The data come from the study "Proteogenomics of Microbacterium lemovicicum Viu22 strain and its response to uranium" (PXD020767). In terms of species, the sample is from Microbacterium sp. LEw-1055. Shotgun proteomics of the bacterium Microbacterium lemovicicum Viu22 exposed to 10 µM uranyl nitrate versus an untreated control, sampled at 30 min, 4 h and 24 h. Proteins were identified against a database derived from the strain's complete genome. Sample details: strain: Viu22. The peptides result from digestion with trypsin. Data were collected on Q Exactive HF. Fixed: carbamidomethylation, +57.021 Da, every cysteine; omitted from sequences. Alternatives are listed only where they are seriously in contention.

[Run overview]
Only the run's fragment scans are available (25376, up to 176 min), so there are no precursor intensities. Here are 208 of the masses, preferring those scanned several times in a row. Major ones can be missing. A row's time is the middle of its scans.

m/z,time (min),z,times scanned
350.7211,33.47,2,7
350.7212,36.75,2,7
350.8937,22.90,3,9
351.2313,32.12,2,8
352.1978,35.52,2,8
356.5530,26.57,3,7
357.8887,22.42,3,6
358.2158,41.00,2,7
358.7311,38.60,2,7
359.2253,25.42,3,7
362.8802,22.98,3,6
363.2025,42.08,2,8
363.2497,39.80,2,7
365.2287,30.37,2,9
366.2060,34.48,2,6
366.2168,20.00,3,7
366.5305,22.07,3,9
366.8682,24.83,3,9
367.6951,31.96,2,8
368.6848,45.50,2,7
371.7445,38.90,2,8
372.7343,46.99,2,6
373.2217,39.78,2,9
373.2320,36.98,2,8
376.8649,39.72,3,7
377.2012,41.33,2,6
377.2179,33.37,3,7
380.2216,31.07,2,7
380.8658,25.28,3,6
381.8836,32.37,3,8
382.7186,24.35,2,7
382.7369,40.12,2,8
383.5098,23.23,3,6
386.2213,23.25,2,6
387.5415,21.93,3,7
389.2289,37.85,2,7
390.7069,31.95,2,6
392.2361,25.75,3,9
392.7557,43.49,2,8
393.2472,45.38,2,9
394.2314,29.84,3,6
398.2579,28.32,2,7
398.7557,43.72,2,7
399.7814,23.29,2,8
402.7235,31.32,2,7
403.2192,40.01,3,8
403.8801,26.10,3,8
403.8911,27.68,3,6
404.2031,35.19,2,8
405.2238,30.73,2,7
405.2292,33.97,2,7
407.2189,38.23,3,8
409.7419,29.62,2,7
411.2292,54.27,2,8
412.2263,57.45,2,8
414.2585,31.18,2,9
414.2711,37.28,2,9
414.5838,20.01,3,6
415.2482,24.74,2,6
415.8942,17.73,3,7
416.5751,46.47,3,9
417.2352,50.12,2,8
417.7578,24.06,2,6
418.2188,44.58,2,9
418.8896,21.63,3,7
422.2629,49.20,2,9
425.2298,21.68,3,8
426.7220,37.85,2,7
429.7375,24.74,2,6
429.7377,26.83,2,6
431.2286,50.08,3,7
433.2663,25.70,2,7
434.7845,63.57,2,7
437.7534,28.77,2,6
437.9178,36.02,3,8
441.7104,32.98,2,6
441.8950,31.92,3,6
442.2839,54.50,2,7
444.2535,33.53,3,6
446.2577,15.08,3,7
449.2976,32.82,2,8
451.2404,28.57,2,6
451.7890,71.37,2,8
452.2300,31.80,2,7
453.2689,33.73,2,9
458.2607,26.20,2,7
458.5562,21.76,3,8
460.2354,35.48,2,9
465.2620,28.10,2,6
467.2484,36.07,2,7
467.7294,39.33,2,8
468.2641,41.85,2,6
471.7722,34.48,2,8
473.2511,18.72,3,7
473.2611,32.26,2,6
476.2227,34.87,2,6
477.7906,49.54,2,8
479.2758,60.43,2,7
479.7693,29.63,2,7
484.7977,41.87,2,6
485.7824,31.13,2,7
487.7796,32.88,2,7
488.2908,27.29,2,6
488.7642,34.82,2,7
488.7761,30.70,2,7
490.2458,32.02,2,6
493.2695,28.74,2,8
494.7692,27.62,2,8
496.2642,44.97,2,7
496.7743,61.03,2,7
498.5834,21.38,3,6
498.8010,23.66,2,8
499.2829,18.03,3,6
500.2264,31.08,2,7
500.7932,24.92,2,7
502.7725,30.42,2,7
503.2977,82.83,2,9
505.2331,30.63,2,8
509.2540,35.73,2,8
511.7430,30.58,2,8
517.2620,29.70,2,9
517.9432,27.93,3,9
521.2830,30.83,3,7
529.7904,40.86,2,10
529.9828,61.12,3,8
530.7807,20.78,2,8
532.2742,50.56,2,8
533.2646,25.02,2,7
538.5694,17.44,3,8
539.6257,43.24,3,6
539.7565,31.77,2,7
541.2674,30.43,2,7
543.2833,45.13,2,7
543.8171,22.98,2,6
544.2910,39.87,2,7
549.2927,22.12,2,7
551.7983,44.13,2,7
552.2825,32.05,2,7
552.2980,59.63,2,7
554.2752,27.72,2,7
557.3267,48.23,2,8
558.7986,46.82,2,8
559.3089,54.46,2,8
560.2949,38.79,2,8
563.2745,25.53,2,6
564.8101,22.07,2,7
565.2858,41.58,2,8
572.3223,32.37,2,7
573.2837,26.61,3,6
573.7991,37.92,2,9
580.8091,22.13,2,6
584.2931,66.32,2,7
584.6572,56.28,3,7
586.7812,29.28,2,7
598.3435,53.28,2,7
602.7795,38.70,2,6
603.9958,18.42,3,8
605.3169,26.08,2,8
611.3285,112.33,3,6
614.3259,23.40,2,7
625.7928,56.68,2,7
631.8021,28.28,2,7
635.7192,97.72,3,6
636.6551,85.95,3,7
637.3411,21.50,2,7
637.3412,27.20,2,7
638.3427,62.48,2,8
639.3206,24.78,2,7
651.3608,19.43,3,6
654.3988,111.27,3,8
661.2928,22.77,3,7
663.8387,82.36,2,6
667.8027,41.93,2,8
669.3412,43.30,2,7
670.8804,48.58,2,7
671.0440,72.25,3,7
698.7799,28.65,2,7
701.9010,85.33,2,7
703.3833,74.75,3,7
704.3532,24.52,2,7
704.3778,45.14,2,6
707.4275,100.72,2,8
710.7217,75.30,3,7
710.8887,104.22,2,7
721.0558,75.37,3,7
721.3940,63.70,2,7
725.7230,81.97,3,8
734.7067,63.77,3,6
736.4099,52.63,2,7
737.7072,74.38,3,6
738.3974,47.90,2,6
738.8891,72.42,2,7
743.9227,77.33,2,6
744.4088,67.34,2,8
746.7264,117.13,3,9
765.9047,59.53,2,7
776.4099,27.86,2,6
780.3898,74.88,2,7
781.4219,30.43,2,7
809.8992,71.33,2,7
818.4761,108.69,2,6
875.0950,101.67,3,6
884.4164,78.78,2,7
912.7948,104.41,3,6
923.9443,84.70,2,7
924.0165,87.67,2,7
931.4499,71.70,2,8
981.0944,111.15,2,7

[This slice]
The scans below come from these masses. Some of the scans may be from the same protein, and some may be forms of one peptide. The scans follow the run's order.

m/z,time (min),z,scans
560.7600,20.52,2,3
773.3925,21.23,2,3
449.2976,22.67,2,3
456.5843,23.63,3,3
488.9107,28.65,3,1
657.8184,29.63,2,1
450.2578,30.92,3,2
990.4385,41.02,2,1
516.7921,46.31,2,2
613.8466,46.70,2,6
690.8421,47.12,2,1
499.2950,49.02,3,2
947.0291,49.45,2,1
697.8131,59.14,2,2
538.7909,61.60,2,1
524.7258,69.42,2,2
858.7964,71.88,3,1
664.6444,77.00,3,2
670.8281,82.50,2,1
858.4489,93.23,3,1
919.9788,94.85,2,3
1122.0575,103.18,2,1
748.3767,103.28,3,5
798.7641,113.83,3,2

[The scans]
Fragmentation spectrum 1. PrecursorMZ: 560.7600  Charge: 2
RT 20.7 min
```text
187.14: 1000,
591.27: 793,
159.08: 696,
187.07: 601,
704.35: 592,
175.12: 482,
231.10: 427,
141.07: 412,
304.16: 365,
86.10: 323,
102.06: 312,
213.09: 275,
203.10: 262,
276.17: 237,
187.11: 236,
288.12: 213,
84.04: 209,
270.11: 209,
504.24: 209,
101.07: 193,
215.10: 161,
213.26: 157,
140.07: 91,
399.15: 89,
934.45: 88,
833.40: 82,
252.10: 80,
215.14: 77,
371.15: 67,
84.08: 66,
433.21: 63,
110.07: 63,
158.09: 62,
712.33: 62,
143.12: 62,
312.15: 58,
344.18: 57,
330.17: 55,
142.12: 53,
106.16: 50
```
Peptide candidates:
* GETELSAEER [99%]
Source protein: DNA-directed RNA polymerase subunit beta (rpoB, A0A4Y3QKB9, Microbacterium testaceum)
Peak assignments:
y_1+: 175.12
y_2+: 304.16
y_3+: 433.21
y_4+: 504.24
y_5+: 591.27
y_6+: 704.35
y_7+: 833.40
y_8+: 934.45
b_2+: 187.07
b_3+: 288.12
y_1-NH3+: 158.09
b_3-H2O+: 270.11
b_4-H2O+: 399.15
a_2+: 159.08
int ET-CO: 203.10
int ET-H2O: 213.09
int ET: 231.10
int ELS-H2O: 312.15
int ELS: 330.17
int TEL: 344.18
E-H2O immonium: 84.04
L/I immonium: 86.10
E immonium: 102.06

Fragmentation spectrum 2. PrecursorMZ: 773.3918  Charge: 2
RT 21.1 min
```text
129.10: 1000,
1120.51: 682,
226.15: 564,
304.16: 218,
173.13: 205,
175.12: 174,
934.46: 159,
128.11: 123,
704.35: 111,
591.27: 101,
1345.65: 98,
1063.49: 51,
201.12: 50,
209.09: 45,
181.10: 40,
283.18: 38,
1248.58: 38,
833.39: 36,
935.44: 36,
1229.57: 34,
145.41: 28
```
Compared with scan 1, this peptide measures about 425.26 Da heavier. Shared peaks include that scan's y_1+, y_2+, y_5+, y_6+, y_7+ and y_8+.
Peptide candidates:
* VTPKGETELSAEER [99%]
Source protein: DNA-directed RNA polymerase subunit beta (rpoB, A0A4Y3QKB9, Microbacterium testaceum)
Peak assignments:
y_1+: 175.12
y_2+: 304.16
y_5+: 591.27
y_6+: 704.35
y_7+: 833.39
y_8+: 934.46
y_9+: 1063.49
y_10+: 1120.51
y_11+: 1248.58
y_12+: 1345.65
b_2+: 201.12
a_2+: 173.13
int PK: 226.15
int PKG: 283.18

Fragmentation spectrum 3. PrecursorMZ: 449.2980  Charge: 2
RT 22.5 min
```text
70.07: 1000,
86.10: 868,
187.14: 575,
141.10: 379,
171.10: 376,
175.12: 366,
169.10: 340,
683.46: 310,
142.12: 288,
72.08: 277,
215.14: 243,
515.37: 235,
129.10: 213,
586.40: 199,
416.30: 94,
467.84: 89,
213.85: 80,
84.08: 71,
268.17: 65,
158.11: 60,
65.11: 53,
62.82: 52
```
Peptide candidates:
* ITPAVLKR [99%]
Peak assignments:
y_1+: 175.12
y_3+: 416.30
y_4+: 515.37
y_5+: 586.40
y_6+: 683.46
b_2+: 215.14
a_2+: 187.14
int PA-CO: 141.10
int PA: 169.10
int PAV: 268.17
P immonium: 70.07
V immonium: 72.08
K-NH3 immonium: 84.08
L/I immonium: 86.10

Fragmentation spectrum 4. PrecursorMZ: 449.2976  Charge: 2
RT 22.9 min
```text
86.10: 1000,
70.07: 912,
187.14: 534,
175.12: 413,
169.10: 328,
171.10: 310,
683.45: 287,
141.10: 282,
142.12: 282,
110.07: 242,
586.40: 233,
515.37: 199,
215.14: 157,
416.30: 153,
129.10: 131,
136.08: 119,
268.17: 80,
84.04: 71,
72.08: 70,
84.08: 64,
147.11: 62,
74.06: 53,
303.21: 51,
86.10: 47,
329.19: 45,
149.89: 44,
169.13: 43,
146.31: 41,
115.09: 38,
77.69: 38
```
Same precursor as scan 3 and at about the same time. Shared peaks include that scan's b_2+, y_1+, y_3+, y_4+, y_5+ and y_6+.
Peptide candidates:
* ITPAVLKR [99%]
Peak assignments:
y_1+: 175.12
y_2+: 303.21
y_3+: 416.30
y_4+: 515.37
y_5+: 586.40
y_6+: 683.45
b_2+: 215.14
a_2+: 187.14
int PA-CO: 141.10
int PA: 169.10
int PAV: 268.17
P immonium: 70.07
V immonium: 72.08
T immonium: 74.06
K-NH3 immonium: 84.08
L/I immonium: 86.10

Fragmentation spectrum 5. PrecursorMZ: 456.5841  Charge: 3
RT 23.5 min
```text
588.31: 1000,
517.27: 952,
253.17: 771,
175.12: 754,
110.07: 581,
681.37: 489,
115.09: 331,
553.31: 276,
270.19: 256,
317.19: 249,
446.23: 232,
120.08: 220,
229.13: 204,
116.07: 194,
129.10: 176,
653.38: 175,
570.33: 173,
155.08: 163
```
Peptide candidates:
* LRPGEQVAAEAAR [99%]
Source protein: DNA-directed RNA polymerase subunit beta (rpoB, A0A4Y3QKB9, Microbacterium testaceum)
Peak assignments:
y_1+: 175.12
y_3+: 317.19
y_4+: 446.23
y_5+: 517.27
y_6+: 588.31
b_2+: 270.19
b_5+: 553.31
b_6+: 681.37
y_2-NH3+: 229.13
b_2-NH3+: 253.17
int PG: 155.08

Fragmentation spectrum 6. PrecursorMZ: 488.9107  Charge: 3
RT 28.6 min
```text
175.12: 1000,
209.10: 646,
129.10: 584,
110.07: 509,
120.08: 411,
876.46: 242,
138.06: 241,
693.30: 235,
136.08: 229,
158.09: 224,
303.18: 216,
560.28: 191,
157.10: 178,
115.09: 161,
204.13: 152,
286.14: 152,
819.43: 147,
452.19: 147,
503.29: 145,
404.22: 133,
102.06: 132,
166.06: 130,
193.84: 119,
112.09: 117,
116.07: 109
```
Peptide candidates:
* DAHGAPSGVLQEGAR [90%]
Peak assignments:
y_1+: 175.12
y_3+: 303.18
y_5+: 560.28
b_5+: 452.19
b_8+: 693.30
y_1-NH3+: 158.09
E immonium: 102.06
H immonium: 110.07
R-NH3 immonium: 112.09

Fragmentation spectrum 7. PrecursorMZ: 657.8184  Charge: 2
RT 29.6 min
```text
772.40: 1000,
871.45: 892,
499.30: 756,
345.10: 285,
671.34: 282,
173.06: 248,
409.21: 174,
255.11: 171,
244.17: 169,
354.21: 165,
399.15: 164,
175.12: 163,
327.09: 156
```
Peptide candidates:
* GDGDVVTGDQPVR [99%]
Peak assignments:
y_1+: 175.12
y_4+: 499.30
y_6+: 671.34
y_7+: 772.40
y_8+: 871.45
b_2+: 173.06
b_4+: 345.10
y_3-NH3+: 354.21
b_4-H2O+: 327.09

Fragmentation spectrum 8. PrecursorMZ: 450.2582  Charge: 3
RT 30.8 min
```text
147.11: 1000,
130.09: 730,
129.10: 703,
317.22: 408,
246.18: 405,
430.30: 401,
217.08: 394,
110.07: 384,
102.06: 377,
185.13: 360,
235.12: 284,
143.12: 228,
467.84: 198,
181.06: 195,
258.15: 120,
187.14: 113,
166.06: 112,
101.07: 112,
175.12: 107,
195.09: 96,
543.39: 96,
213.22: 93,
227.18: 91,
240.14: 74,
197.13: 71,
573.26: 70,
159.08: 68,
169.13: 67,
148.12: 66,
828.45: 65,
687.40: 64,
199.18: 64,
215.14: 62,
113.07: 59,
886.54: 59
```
Peptide candidates:
* VPHGEQGTIIAVK [99%]
Source protein: DNA-directed RNA polymerase subunit beta (rpoB, A0A4Y3QKB9, Microbacterium testaceum)
Peak assignments:
y_1+: 147.11
y_2+: 246.18
y_3+: 317.22
y_4+: 430.30
y_5+: 543.39
b_2+: 197.13
y_1-H2O+: 129.10
y_1-NH3+: 130.09
a_2+: 169.13
int GT: 159.08
int IA: 185.13
int TI-CO: 187.14
int HG: 195.09
int II-CO: 199.18
int TI: 215.14
int II: 227.18
int PH: 235.12
Q immonium: 101.07
E immonium: 102.06
H immonium: 110.07
y_1+ M+1: 148.12

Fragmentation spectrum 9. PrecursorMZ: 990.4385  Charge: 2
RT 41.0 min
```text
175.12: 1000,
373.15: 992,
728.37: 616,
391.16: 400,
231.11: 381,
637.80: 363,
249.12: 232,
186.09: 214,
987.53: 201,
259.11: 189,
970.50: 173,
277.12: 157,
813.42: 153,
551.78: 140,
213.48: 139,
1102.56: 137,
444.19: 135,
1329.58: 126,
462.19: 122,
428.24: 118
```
Peptide candidates:
* EFNAEDGDDELGSGVNRR [90%]
Source protein: DNA-directed RNA polymerase subunit beta (rpoB, A0A4Y3QKB9, Microbacterium testaceum)
Peak assignments:
y_1+: 175.12
y_9+: 987.53
y_10+: 1102.56
y_10++: 551.78
y_12++: 637.80
b_2+: 277.12
b_3+: 391.16
b_4+: 462.19
y_3-NH3+: 428.24
y_7-NH3+: 728.37
y_9-NH3+: 970.50
b_2-H2O+: 259.11
b_3-H2O+: 373.15
b_4-H2O+: 444.19
a_2+: 249.12

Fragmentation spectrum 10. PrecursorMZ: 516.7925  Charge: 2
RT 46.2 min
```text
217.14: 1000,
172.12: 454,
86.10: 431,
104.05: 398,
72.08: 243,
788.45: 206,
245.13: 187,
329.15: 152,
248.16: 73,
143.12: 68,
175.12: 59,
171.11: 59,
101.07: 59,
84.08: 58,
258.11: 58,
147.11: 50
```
Peptide candidates:
* MIVAEQLTK [90%]
Peak assignments:
y_1+: 147.11
y_2+: 248.16
y_7+: 788.45
b_2+: 245.13
a_2+: 217.14
int VA-CO: 143.12
int VA: 171.11
int EQ: 258.11
int AEQ: 329.15
V immonium: 72.08
K-NH3 immonium: 84.08
L/I immonium: 86.10
Q immonium: 101.07
M immonium: 104.05

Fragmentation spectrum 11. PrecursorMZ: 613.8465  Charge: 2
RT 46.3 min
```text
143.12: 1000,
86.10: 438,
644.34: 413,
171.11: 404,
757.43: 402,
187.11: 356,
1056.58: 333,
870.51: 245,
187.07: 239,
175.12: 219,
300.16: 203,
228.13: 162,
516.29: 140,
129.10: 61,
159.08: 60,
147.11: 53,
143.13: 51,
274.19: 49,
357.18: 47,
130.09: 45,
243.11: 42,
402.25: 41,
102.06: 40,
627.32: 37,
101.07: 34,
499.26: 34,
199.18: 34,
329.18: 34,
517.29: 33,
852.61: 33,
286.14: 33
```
Peptide candidates:
* AVGELIQNQVR [99%]
Source protein: DNA-directed RNA polymerase subunit beta (rpoB, A0A4Y3QKB9, Microbacterium testaceum)
Peak assignments:
y_1+: 175.12
y_2+: 274.19
y_3+: 402.25
y_4+: 516.29
y_5+: 644.34
y_6+: 757.43
y_7+: 870.51
y_9+: 1056.58
b_2+: 171.11
b_3+: 228.13
b_4+: 357.18
y_4-NH3+: 499.26
y_5-NH3+: 627.32
a_2+: 143.12
a_4+: 329.18
int GE-CO: 159.08
int GE: 187.07
int QN: 243.11
int VGE: 286.14
int GEL: 300.16
L/I immonium: 86.10
Q immonium: 101.07
E immonium: 102.06

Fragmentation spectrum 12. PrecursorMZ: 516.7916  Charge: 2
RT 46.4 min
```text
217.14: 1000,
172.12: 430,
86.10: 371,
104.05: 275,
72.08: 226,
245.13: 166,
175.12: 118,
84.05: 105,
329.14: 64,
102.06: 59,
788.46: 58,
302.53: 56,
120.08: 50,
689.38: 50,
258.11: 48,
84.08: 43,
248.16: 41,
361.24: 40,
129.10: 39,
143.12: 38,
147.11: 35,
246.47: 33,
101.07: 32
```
The same precursor as scan 10 and at about the same time. Recurring here: scan 10's b_2+, y_1+, y_2+ and y_7+.
Peptide candidates:
* MIVAEQLTK [99%]
Peak assignments:
y_1+: 147.11
y_2+: 248.16
y_3+: 361.24
y_6+: 689.38
y_7+: 788.46
b_2+: 245.13
y_1-H2O+: 129.10
a_2+: 217.14
int EQ: 258.11
int AEQ: 329.14
V immonium: 72.08
E-H2O immonium: 84.05
K-NH3 immonium: 84.08
L/I immonium: 86.10
Q immonium: 101.07
E immonium: 102.06
M immonium: 104.05

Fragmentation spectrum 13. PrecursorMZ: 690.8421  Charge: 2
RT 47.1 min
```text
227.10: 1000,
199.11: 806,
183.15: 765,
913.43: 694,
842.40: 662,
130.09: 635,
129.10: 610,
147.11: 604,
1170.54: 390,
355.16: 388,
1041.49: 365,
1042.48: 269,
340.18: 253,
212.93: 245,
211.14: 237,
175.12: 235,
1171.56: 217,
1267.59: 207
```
Peptide candidates:
* LPEQAFEAAPGTK and a sodium ion in place of a proton (+21.982 Da), position not fixed by the fragments [90%]
Source protein: a variant or close relative of DNA-directed RNA polymerase subunit beta (rpoB, A0A4Y3QKB9, Microbacterium testaceum)
Peak assignments:
y_1+: 147.11
y_8+: 842.40
y_9+: 913.43
y_10+: 1041.49
y_11+: 1170.54
y_12+: 1267.59
b_2+: 211.14
b_3+: 340.18
y_1-H2O+: 129.10
y_1-NH3+: 130.09
a_2+: 183.15
int PE-CO: 199.11
int PE: 227.10
int PEQ: 355.16

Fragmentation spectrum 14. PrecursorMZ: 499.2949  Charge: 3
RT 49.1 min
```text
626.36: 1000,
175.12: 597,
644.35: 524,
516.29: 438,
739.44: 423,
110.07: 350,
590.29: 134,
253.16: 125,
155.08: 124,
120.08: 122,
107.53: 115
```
Compared with scan 11, the neutral mass is about 269.18 Da heavier. Shared peaks include scan 11's y_1+, y_4+ and y_5+. Shifted by that mass: that scan's b_4+ to 626.36 (b_6+ here).
Peptide candidates:
* IRAVGELIQNQVR [90%]
Source protein: DNA-directed RNA polymerase subunit beta (rpoB, A0A4Y3QKB9, Microbacterium testaceum)
Peak assignments:
y_1+: 175.12
y_4+: 516.29
y_5+: 644.35
b_6+: 626.36
b_7+: 739.44
b_2-NH3+: 253.16

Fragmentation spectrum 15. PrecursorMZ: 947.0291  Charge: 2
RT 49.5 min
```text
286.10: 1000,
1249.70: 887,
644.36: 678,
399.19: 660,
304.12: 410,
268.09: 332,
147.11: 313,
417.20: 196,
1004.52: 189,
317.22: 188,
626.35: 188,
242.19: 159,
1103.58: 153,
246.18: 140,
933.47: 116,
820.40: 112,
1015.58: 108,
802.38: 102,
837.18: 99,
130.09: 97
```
Relative to scan 8, this peptide measures about 544.29 Da heavier. Shared peaks include scan 8's y_1+, y_2+ and y_3+.
Peptide candidates:
* DTSLKVPHGEQGTIIAVK [90%]
Source protein: DNA-directed RNA polymerase subunit beta (rpoB, A0A4Y3QKB9, Microbacterium testaceum)
Peak assignments:
y_1+: 147.11
y_2+: 246.18
y_3+: 317.22
y_10+: 1015.58
y_12+: 1249.70
b_3+: 304.12
b_4+: 417.20
b_6+: 644.36
y_1-NH3+: 130.09
b_3-H2O+: 286.10
b_4-H2O+: 399.19
b_6-H2O+: 626.35
int LK: 242.19

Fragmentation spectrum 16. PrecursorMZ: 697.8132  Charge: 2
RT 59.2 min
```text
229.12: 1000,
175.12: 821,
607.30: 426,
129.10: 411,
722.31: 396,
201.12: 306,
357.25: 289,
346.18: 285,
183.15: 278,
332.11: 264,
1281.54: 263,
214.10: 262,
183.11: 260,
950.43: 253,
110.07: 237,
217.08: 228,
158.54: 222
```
Peptide candidates:
* LDTDDIDNFGNR [99%]
Source protein: DNA-directed RNA polymerase subunit beta (rpoB, A0A4Y3QKB9, Microbacterium testaceum)
Peak assignments:
y_1+: 175.12
y_3+: 346.18
y_5+: 607.30
y_6+: 722.31
y_8+: 950.43
y_11+: 1281.54
b_2+: 229.12
a_2+: 201.12
int DT: 217.08
int DTD: 332.11

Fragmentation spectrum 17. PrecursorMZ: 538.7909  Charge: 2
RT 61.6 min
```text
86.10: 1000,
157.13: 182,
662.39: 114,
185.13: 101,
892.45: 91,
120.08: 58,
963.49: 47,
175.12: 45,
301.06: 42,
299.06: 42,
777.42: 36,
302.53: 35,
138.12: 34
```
Peptide candidates:
* IADDFVQIR [99%]
Peak assignments:
y_1+: 175.12
y_5+: 662.39
y_6+: 777.42
y_7+: 892.45
y_8+: 963.49
b_2+: 185.13
a_2+: 157.13
L/I immonium: 86.10
F immonium: 120.08

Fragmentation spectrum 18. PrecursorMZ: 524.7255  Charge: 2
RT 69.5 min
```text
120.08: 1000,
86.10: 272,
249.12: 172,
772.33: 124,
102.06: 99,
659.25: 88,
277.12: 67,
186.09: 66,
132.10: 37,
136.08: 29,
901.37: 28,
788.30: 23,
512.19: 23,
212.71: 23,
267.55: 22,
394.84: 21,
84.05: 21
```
Peptide candidates:
* FESSSIDEI with a sodium ion in place of a proton (+21.982 Da); the site is not settled [90%]
Source protein: DNA-directed RNA polymerase subunit beta (rpoB, A0A4Y3QKB9, Microbacterium testaceum)
Peak assignments:
y_1+: 132.10
y_7+: 772.33
y_8+: 901.37
b_2+: 277.12
b_7+: 788.30
a_2+: 249.12
E-H2O immonium: 84.05
L/I immonium: 86.10
E immonium: 102.06
F immonium: 120.08

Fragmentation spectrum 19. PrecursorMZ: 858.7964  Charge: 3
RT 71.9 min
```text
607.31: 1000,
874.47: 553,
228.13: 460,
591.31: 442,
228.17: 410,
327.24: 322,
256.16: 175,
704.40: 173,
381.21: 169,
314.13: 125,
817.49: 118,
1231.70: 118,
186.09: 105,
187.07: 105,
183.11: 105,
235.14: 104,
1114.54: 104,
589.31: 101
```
Peptide candidates:
* VKVYEAIVKGENIQEPGIPESFK [60%]
* something else [40%]
Source protein: DNA-directed RNA polymerase subunit beta (rpoB, A0A4Y3QKB9, Microbacterium testaceum), if the peptide is right
Peak assignments:
y_3+: 381.21
y_5+: 607.31
y_8+: 874.47
b_2+: 228.17
b_3+: 327.24
y_10-NH3+: 1114.54
int GE: 187.07
int NI: 228.13
int PES: 314.13

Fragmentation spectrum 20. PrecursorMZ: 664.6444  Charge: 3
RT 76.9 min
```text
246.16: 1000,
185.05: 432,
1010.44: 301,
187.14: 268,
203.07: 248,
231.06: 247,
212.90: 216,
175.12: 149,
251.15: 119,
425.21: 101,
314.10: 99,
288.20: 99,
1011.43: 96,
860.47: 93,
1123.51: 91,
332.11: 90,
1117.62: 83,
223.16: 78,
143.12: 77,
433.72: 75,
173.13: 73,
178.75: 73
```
Peptide candidates:
* DDTLSSIHIEEYEVDAR [90%]
Source protein: DNA-directed RNA polymerase subunit beta (rpoB, A0A4Y3QKB9, Microbacterium testaceum)
Peak assignments:
y_1+: 175.12
y_2+: 246.16
y_8+: 1010.44
y_9+: 1123.51
b_2+: 231.06
b_3+: 332.11
b_3-H2O+: 314.10
a_2+: 203.07
int IH-CO: 223.16
int IH: 251.15
int SSIH: 425.21

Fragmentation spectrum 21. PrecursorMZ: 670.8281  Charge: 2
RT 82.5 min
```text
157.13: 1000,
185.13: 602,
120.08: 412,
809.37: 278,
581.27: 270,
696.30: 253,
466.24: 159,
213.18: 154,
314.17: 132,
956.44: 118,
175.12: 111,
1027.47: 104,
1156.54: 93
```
Peptide candidates:
* ALEAFLDDAYGR [99%]
Peak assignments:
y_1+: 175.12
y_4+: 466.24
y_5+: 581.27
y_6+: 696.30
y_7+: 809.37
y_8+: 956.44
y_9+: 1027.47
y_10+: 1156.54
b_2+: 185.13
b_3+: 314.17
a_2+: 157.13
F immonium: 120.08

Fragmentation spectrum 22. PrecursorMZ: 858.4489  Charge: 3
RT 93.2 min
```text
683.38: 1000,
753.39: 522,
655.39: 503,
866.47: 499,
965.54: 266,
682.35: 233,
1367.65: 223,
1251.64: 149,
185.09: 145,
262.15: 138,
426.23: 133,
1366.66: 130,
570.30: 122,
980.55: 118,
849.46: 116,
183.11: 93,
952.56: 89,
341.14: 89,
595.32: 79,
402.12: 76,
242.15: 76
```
Peptide candidates:
* RGEGIGIPSIQVDGNDVLASYAVSR [90%]
Peak assignments:
y_2+: 262.15
y_5+: 595.32
y_6+: 682.35
y_7+: 753.39
y_8+: 866.47
y_9+: 965.54
y_12+: 1251.64
y_13+: 1366.66
b_6+: 570.30
b_7+: 683.38
b_10+: 980.55
b_9-H2O+: 849.46
a_7+: 655.39
a_10+: 952.56
int PS: 185.09
int IQ: 242.15
int DGND: 402.12
int PSIQ: 426.23

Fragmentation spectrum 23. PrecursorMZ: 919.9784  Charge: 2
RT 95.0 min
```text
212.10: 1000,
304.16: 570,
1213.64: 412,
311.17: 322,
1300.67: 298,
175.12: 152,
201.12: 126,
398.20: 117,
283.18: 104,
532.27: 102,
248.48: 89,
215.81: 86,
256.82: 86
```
Peptide candidates:
* DLPNVSPDLLKDLDER [90%]
Source protein: a variant or close relative of DNA-directed RNA polymerase subunit beta (rpoB, A0A4Y3QKB9, Microbacterium testaceum)
Peak assignments:
y_1+: 175.12
y_2+: 304.16
y_4+: 532.27
y_10+: 1213.64
y_11+: 1300.67
a_2+: 201.12
int PN: 212.10
int PNV: 311.17
int PNVS: 398.20

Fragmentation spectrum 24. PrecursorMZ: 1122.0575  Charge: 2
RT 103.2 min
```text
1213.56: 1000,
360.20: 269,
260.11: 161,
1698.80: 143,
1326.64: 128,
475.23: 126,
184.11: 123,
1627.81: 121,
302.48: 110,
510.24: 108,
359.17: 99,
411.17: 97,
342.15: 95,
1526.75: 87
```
Peptide candidates:
* QMVSVATSLIPFLEHDDANR [90%]
Source protein: DNA-directed RNA polymerase subunit beta (rpoB, A0A4Y3QKB9, Microbacterium testaceum)
Peak assignments:
y_3+: 360.20
y_4+: 475.23
y_10+: 1213.56
y_11+: 1326.64
y_13+: 1526.75
y_14+: 1627.81
b_2+: 260.11
b_3+: 359.17
b_3-NH3+: 342.15

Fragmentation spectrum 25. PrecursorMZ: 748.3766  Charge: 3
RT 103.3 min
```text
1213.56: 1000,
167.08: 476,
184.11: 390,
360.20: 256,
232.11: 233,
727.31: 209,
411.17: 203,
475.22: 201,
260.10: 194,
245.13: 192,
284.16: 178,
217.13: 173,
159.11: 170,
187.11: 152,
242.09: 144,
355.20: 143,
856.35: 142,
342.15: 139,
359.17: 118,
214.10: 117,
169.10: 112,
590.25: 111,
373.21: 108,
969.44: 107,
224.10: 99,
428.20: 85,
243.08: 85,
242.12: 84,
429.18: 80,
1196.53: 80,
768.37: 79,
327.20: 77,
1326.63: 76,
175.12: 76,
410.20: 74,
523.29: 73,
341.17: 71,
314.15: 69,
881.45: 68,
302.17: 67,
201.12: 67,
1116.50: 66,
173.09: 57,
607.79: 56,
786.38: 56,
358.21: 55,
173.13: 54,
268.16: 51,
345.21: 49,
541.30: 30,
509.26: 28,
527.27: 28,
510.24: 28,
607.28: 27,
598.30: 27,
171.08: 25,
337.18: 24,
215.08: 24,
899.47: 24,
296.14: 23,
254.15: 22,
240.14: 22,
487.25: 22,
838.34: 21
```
Same neutral mass as scan 24, at another charge and at about the same time. Recurring here: that scan's b_2+, b_3+, y_3+, y_4+, y_10+ and y_11+.
Peptide candidates:
* QMVSVATSLIPFLEHDDANR [99%]
Source protein: DNA-directed RNA polymerase subunit beta (rpoB, A0A4Y3QKB9, Microbacterium testaceum)
Peak assignments:
y_1+: 175.12
y_3+: 360.20
y_4+: 475.22
y_5+: 590.25
y_6+: 727.31
y_7+: 856.35
y_8+: 969.44
y_9+: 1116.50
y_10+: 1213.56
y_10++: 607.28
y_11+: 1326.63
y_16++: 899.47
b_2+: 260.10
b_3+: 359.17
y_7-H2O+: 838.34
y_10-NH3+: 1196.53
b_2-NH3+: 243.08
b_3-H2O+: 341.17
b_3-NH3+: 342.15
b_4-H2O+: 428.20
b_4-NH3+: 429.18
b_5-H2O+: 527.27
b_6-H2O+: 598.30
b_8-H2O+: 786.38
a_2+: 232.11
int VS-CO: 159.11
int VS-H2O: 169.10
int AT: 173.09
int SL-CO: 173.13
int VS: 187.11
int SL: 201.12
int PF-CO: 217.13
int PF: 245.13
int TSL-H2O: 284.16
int TSL: 302.17
int IPF: 358.21
int ATSL: 373.21
int PFLE: 487.25

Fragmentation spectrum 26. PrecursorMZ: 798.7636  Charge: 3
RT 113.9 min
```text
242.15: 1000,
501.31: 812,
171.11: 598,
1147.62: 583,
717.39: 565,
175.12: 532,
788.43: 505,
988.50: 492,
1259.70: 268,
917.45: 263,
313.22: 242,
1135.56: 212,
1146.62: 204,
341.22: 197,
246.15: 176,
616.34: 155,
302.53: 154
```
Peptide candidates:
* AVAVLQGAHLDALFAEATDAALAR [99%]
Peak assignments:
y_1+: 175.12
y_2+: 246.15
y_5+: 501.31
y_6+: 616.34
y_7+: 717.39
y_8+: 788.43
y_9+: 917.45
y_10+: 988.50
y_11+: 1135.56
b_2+: 171.11
b_3+: 242.15
b_4+: 341.22
b_12+: 1146.62
b_13+: 1259.70
a_4+: 313.22

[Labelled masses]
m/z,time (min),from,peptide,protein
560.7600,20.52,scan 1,GETELSAEER,rpoB
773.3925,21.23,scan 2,VTPKGETELSAEER,rpoB
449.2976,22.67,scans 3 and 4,ITPAVLKR,-
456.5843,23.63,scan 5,LRPGEQVAAEAAR,rpoB
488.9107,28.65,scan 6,DAHGAPSGVLQEGAR,-
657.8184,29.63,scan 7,GDGDVVTGDQPVR,-
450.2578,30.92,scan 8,VPHGEQGTIIAVK,rpoB
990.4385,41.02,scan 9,EFNAEDGDDELGSGVNRR,rpoB
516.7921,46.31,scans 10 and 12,MIVAEQLTK,-
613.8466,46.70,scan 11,AVGELIQNQVR,rpoB
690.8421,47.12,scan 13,"LPEQAFEAAPGTK and a sodium ion in place of a proton (+21.982 Da), position not fixed by the fragments",a variant or close relative of rpoB
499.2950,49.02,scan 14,IRAVGELIQNQVR,rpoB
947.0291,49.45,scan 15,DTSLKVPHGEQGTIIAVK,rpoB
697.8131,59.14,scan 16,LDTDDIDNFGNR,rpoB
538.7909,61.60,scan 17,IADDFVQIR,-
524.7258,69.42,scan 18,"FESSSIDEI plus a sodium ion in place of a proton (+21.982 Da), site not determined",rpoB
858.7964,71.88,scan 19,VKVYEAIVKGENIQEPGIPESFK (uncertain),"rpoB, if the peptide is right"
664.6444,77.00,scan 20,DDTLSSIHIEEYEVDAR,rpoB
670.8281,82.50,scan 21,ALEAFLDDAYGR,-
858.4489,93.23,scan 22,RGEGIGIPSIQVDGNDVLASYAVSR,-
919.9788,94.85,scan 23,DLPNVSPDLLKDLDER,a variant or close relative of rpoB
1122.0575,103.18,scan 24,QMVSVATSLIPFLEHDDANR,rpoB
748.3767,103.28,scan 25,QMVSVATSLIPFLEHDDANR,rpoB
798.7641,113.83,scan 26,AVAVLQGAHLDALFAEATDAALAR,-

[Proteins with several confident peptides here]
- Scans 1, 2, 5, 8, 9, 11, 13, 14, 15, 16, 18, 20, 23, 24 and 25: 14 peptides of DNA-directed RNA polymerase subunit beta (rpoB, A0A4Y3QKB9, Microbacterium testaceum) or of its close relatives. Scan 19 may belong here too.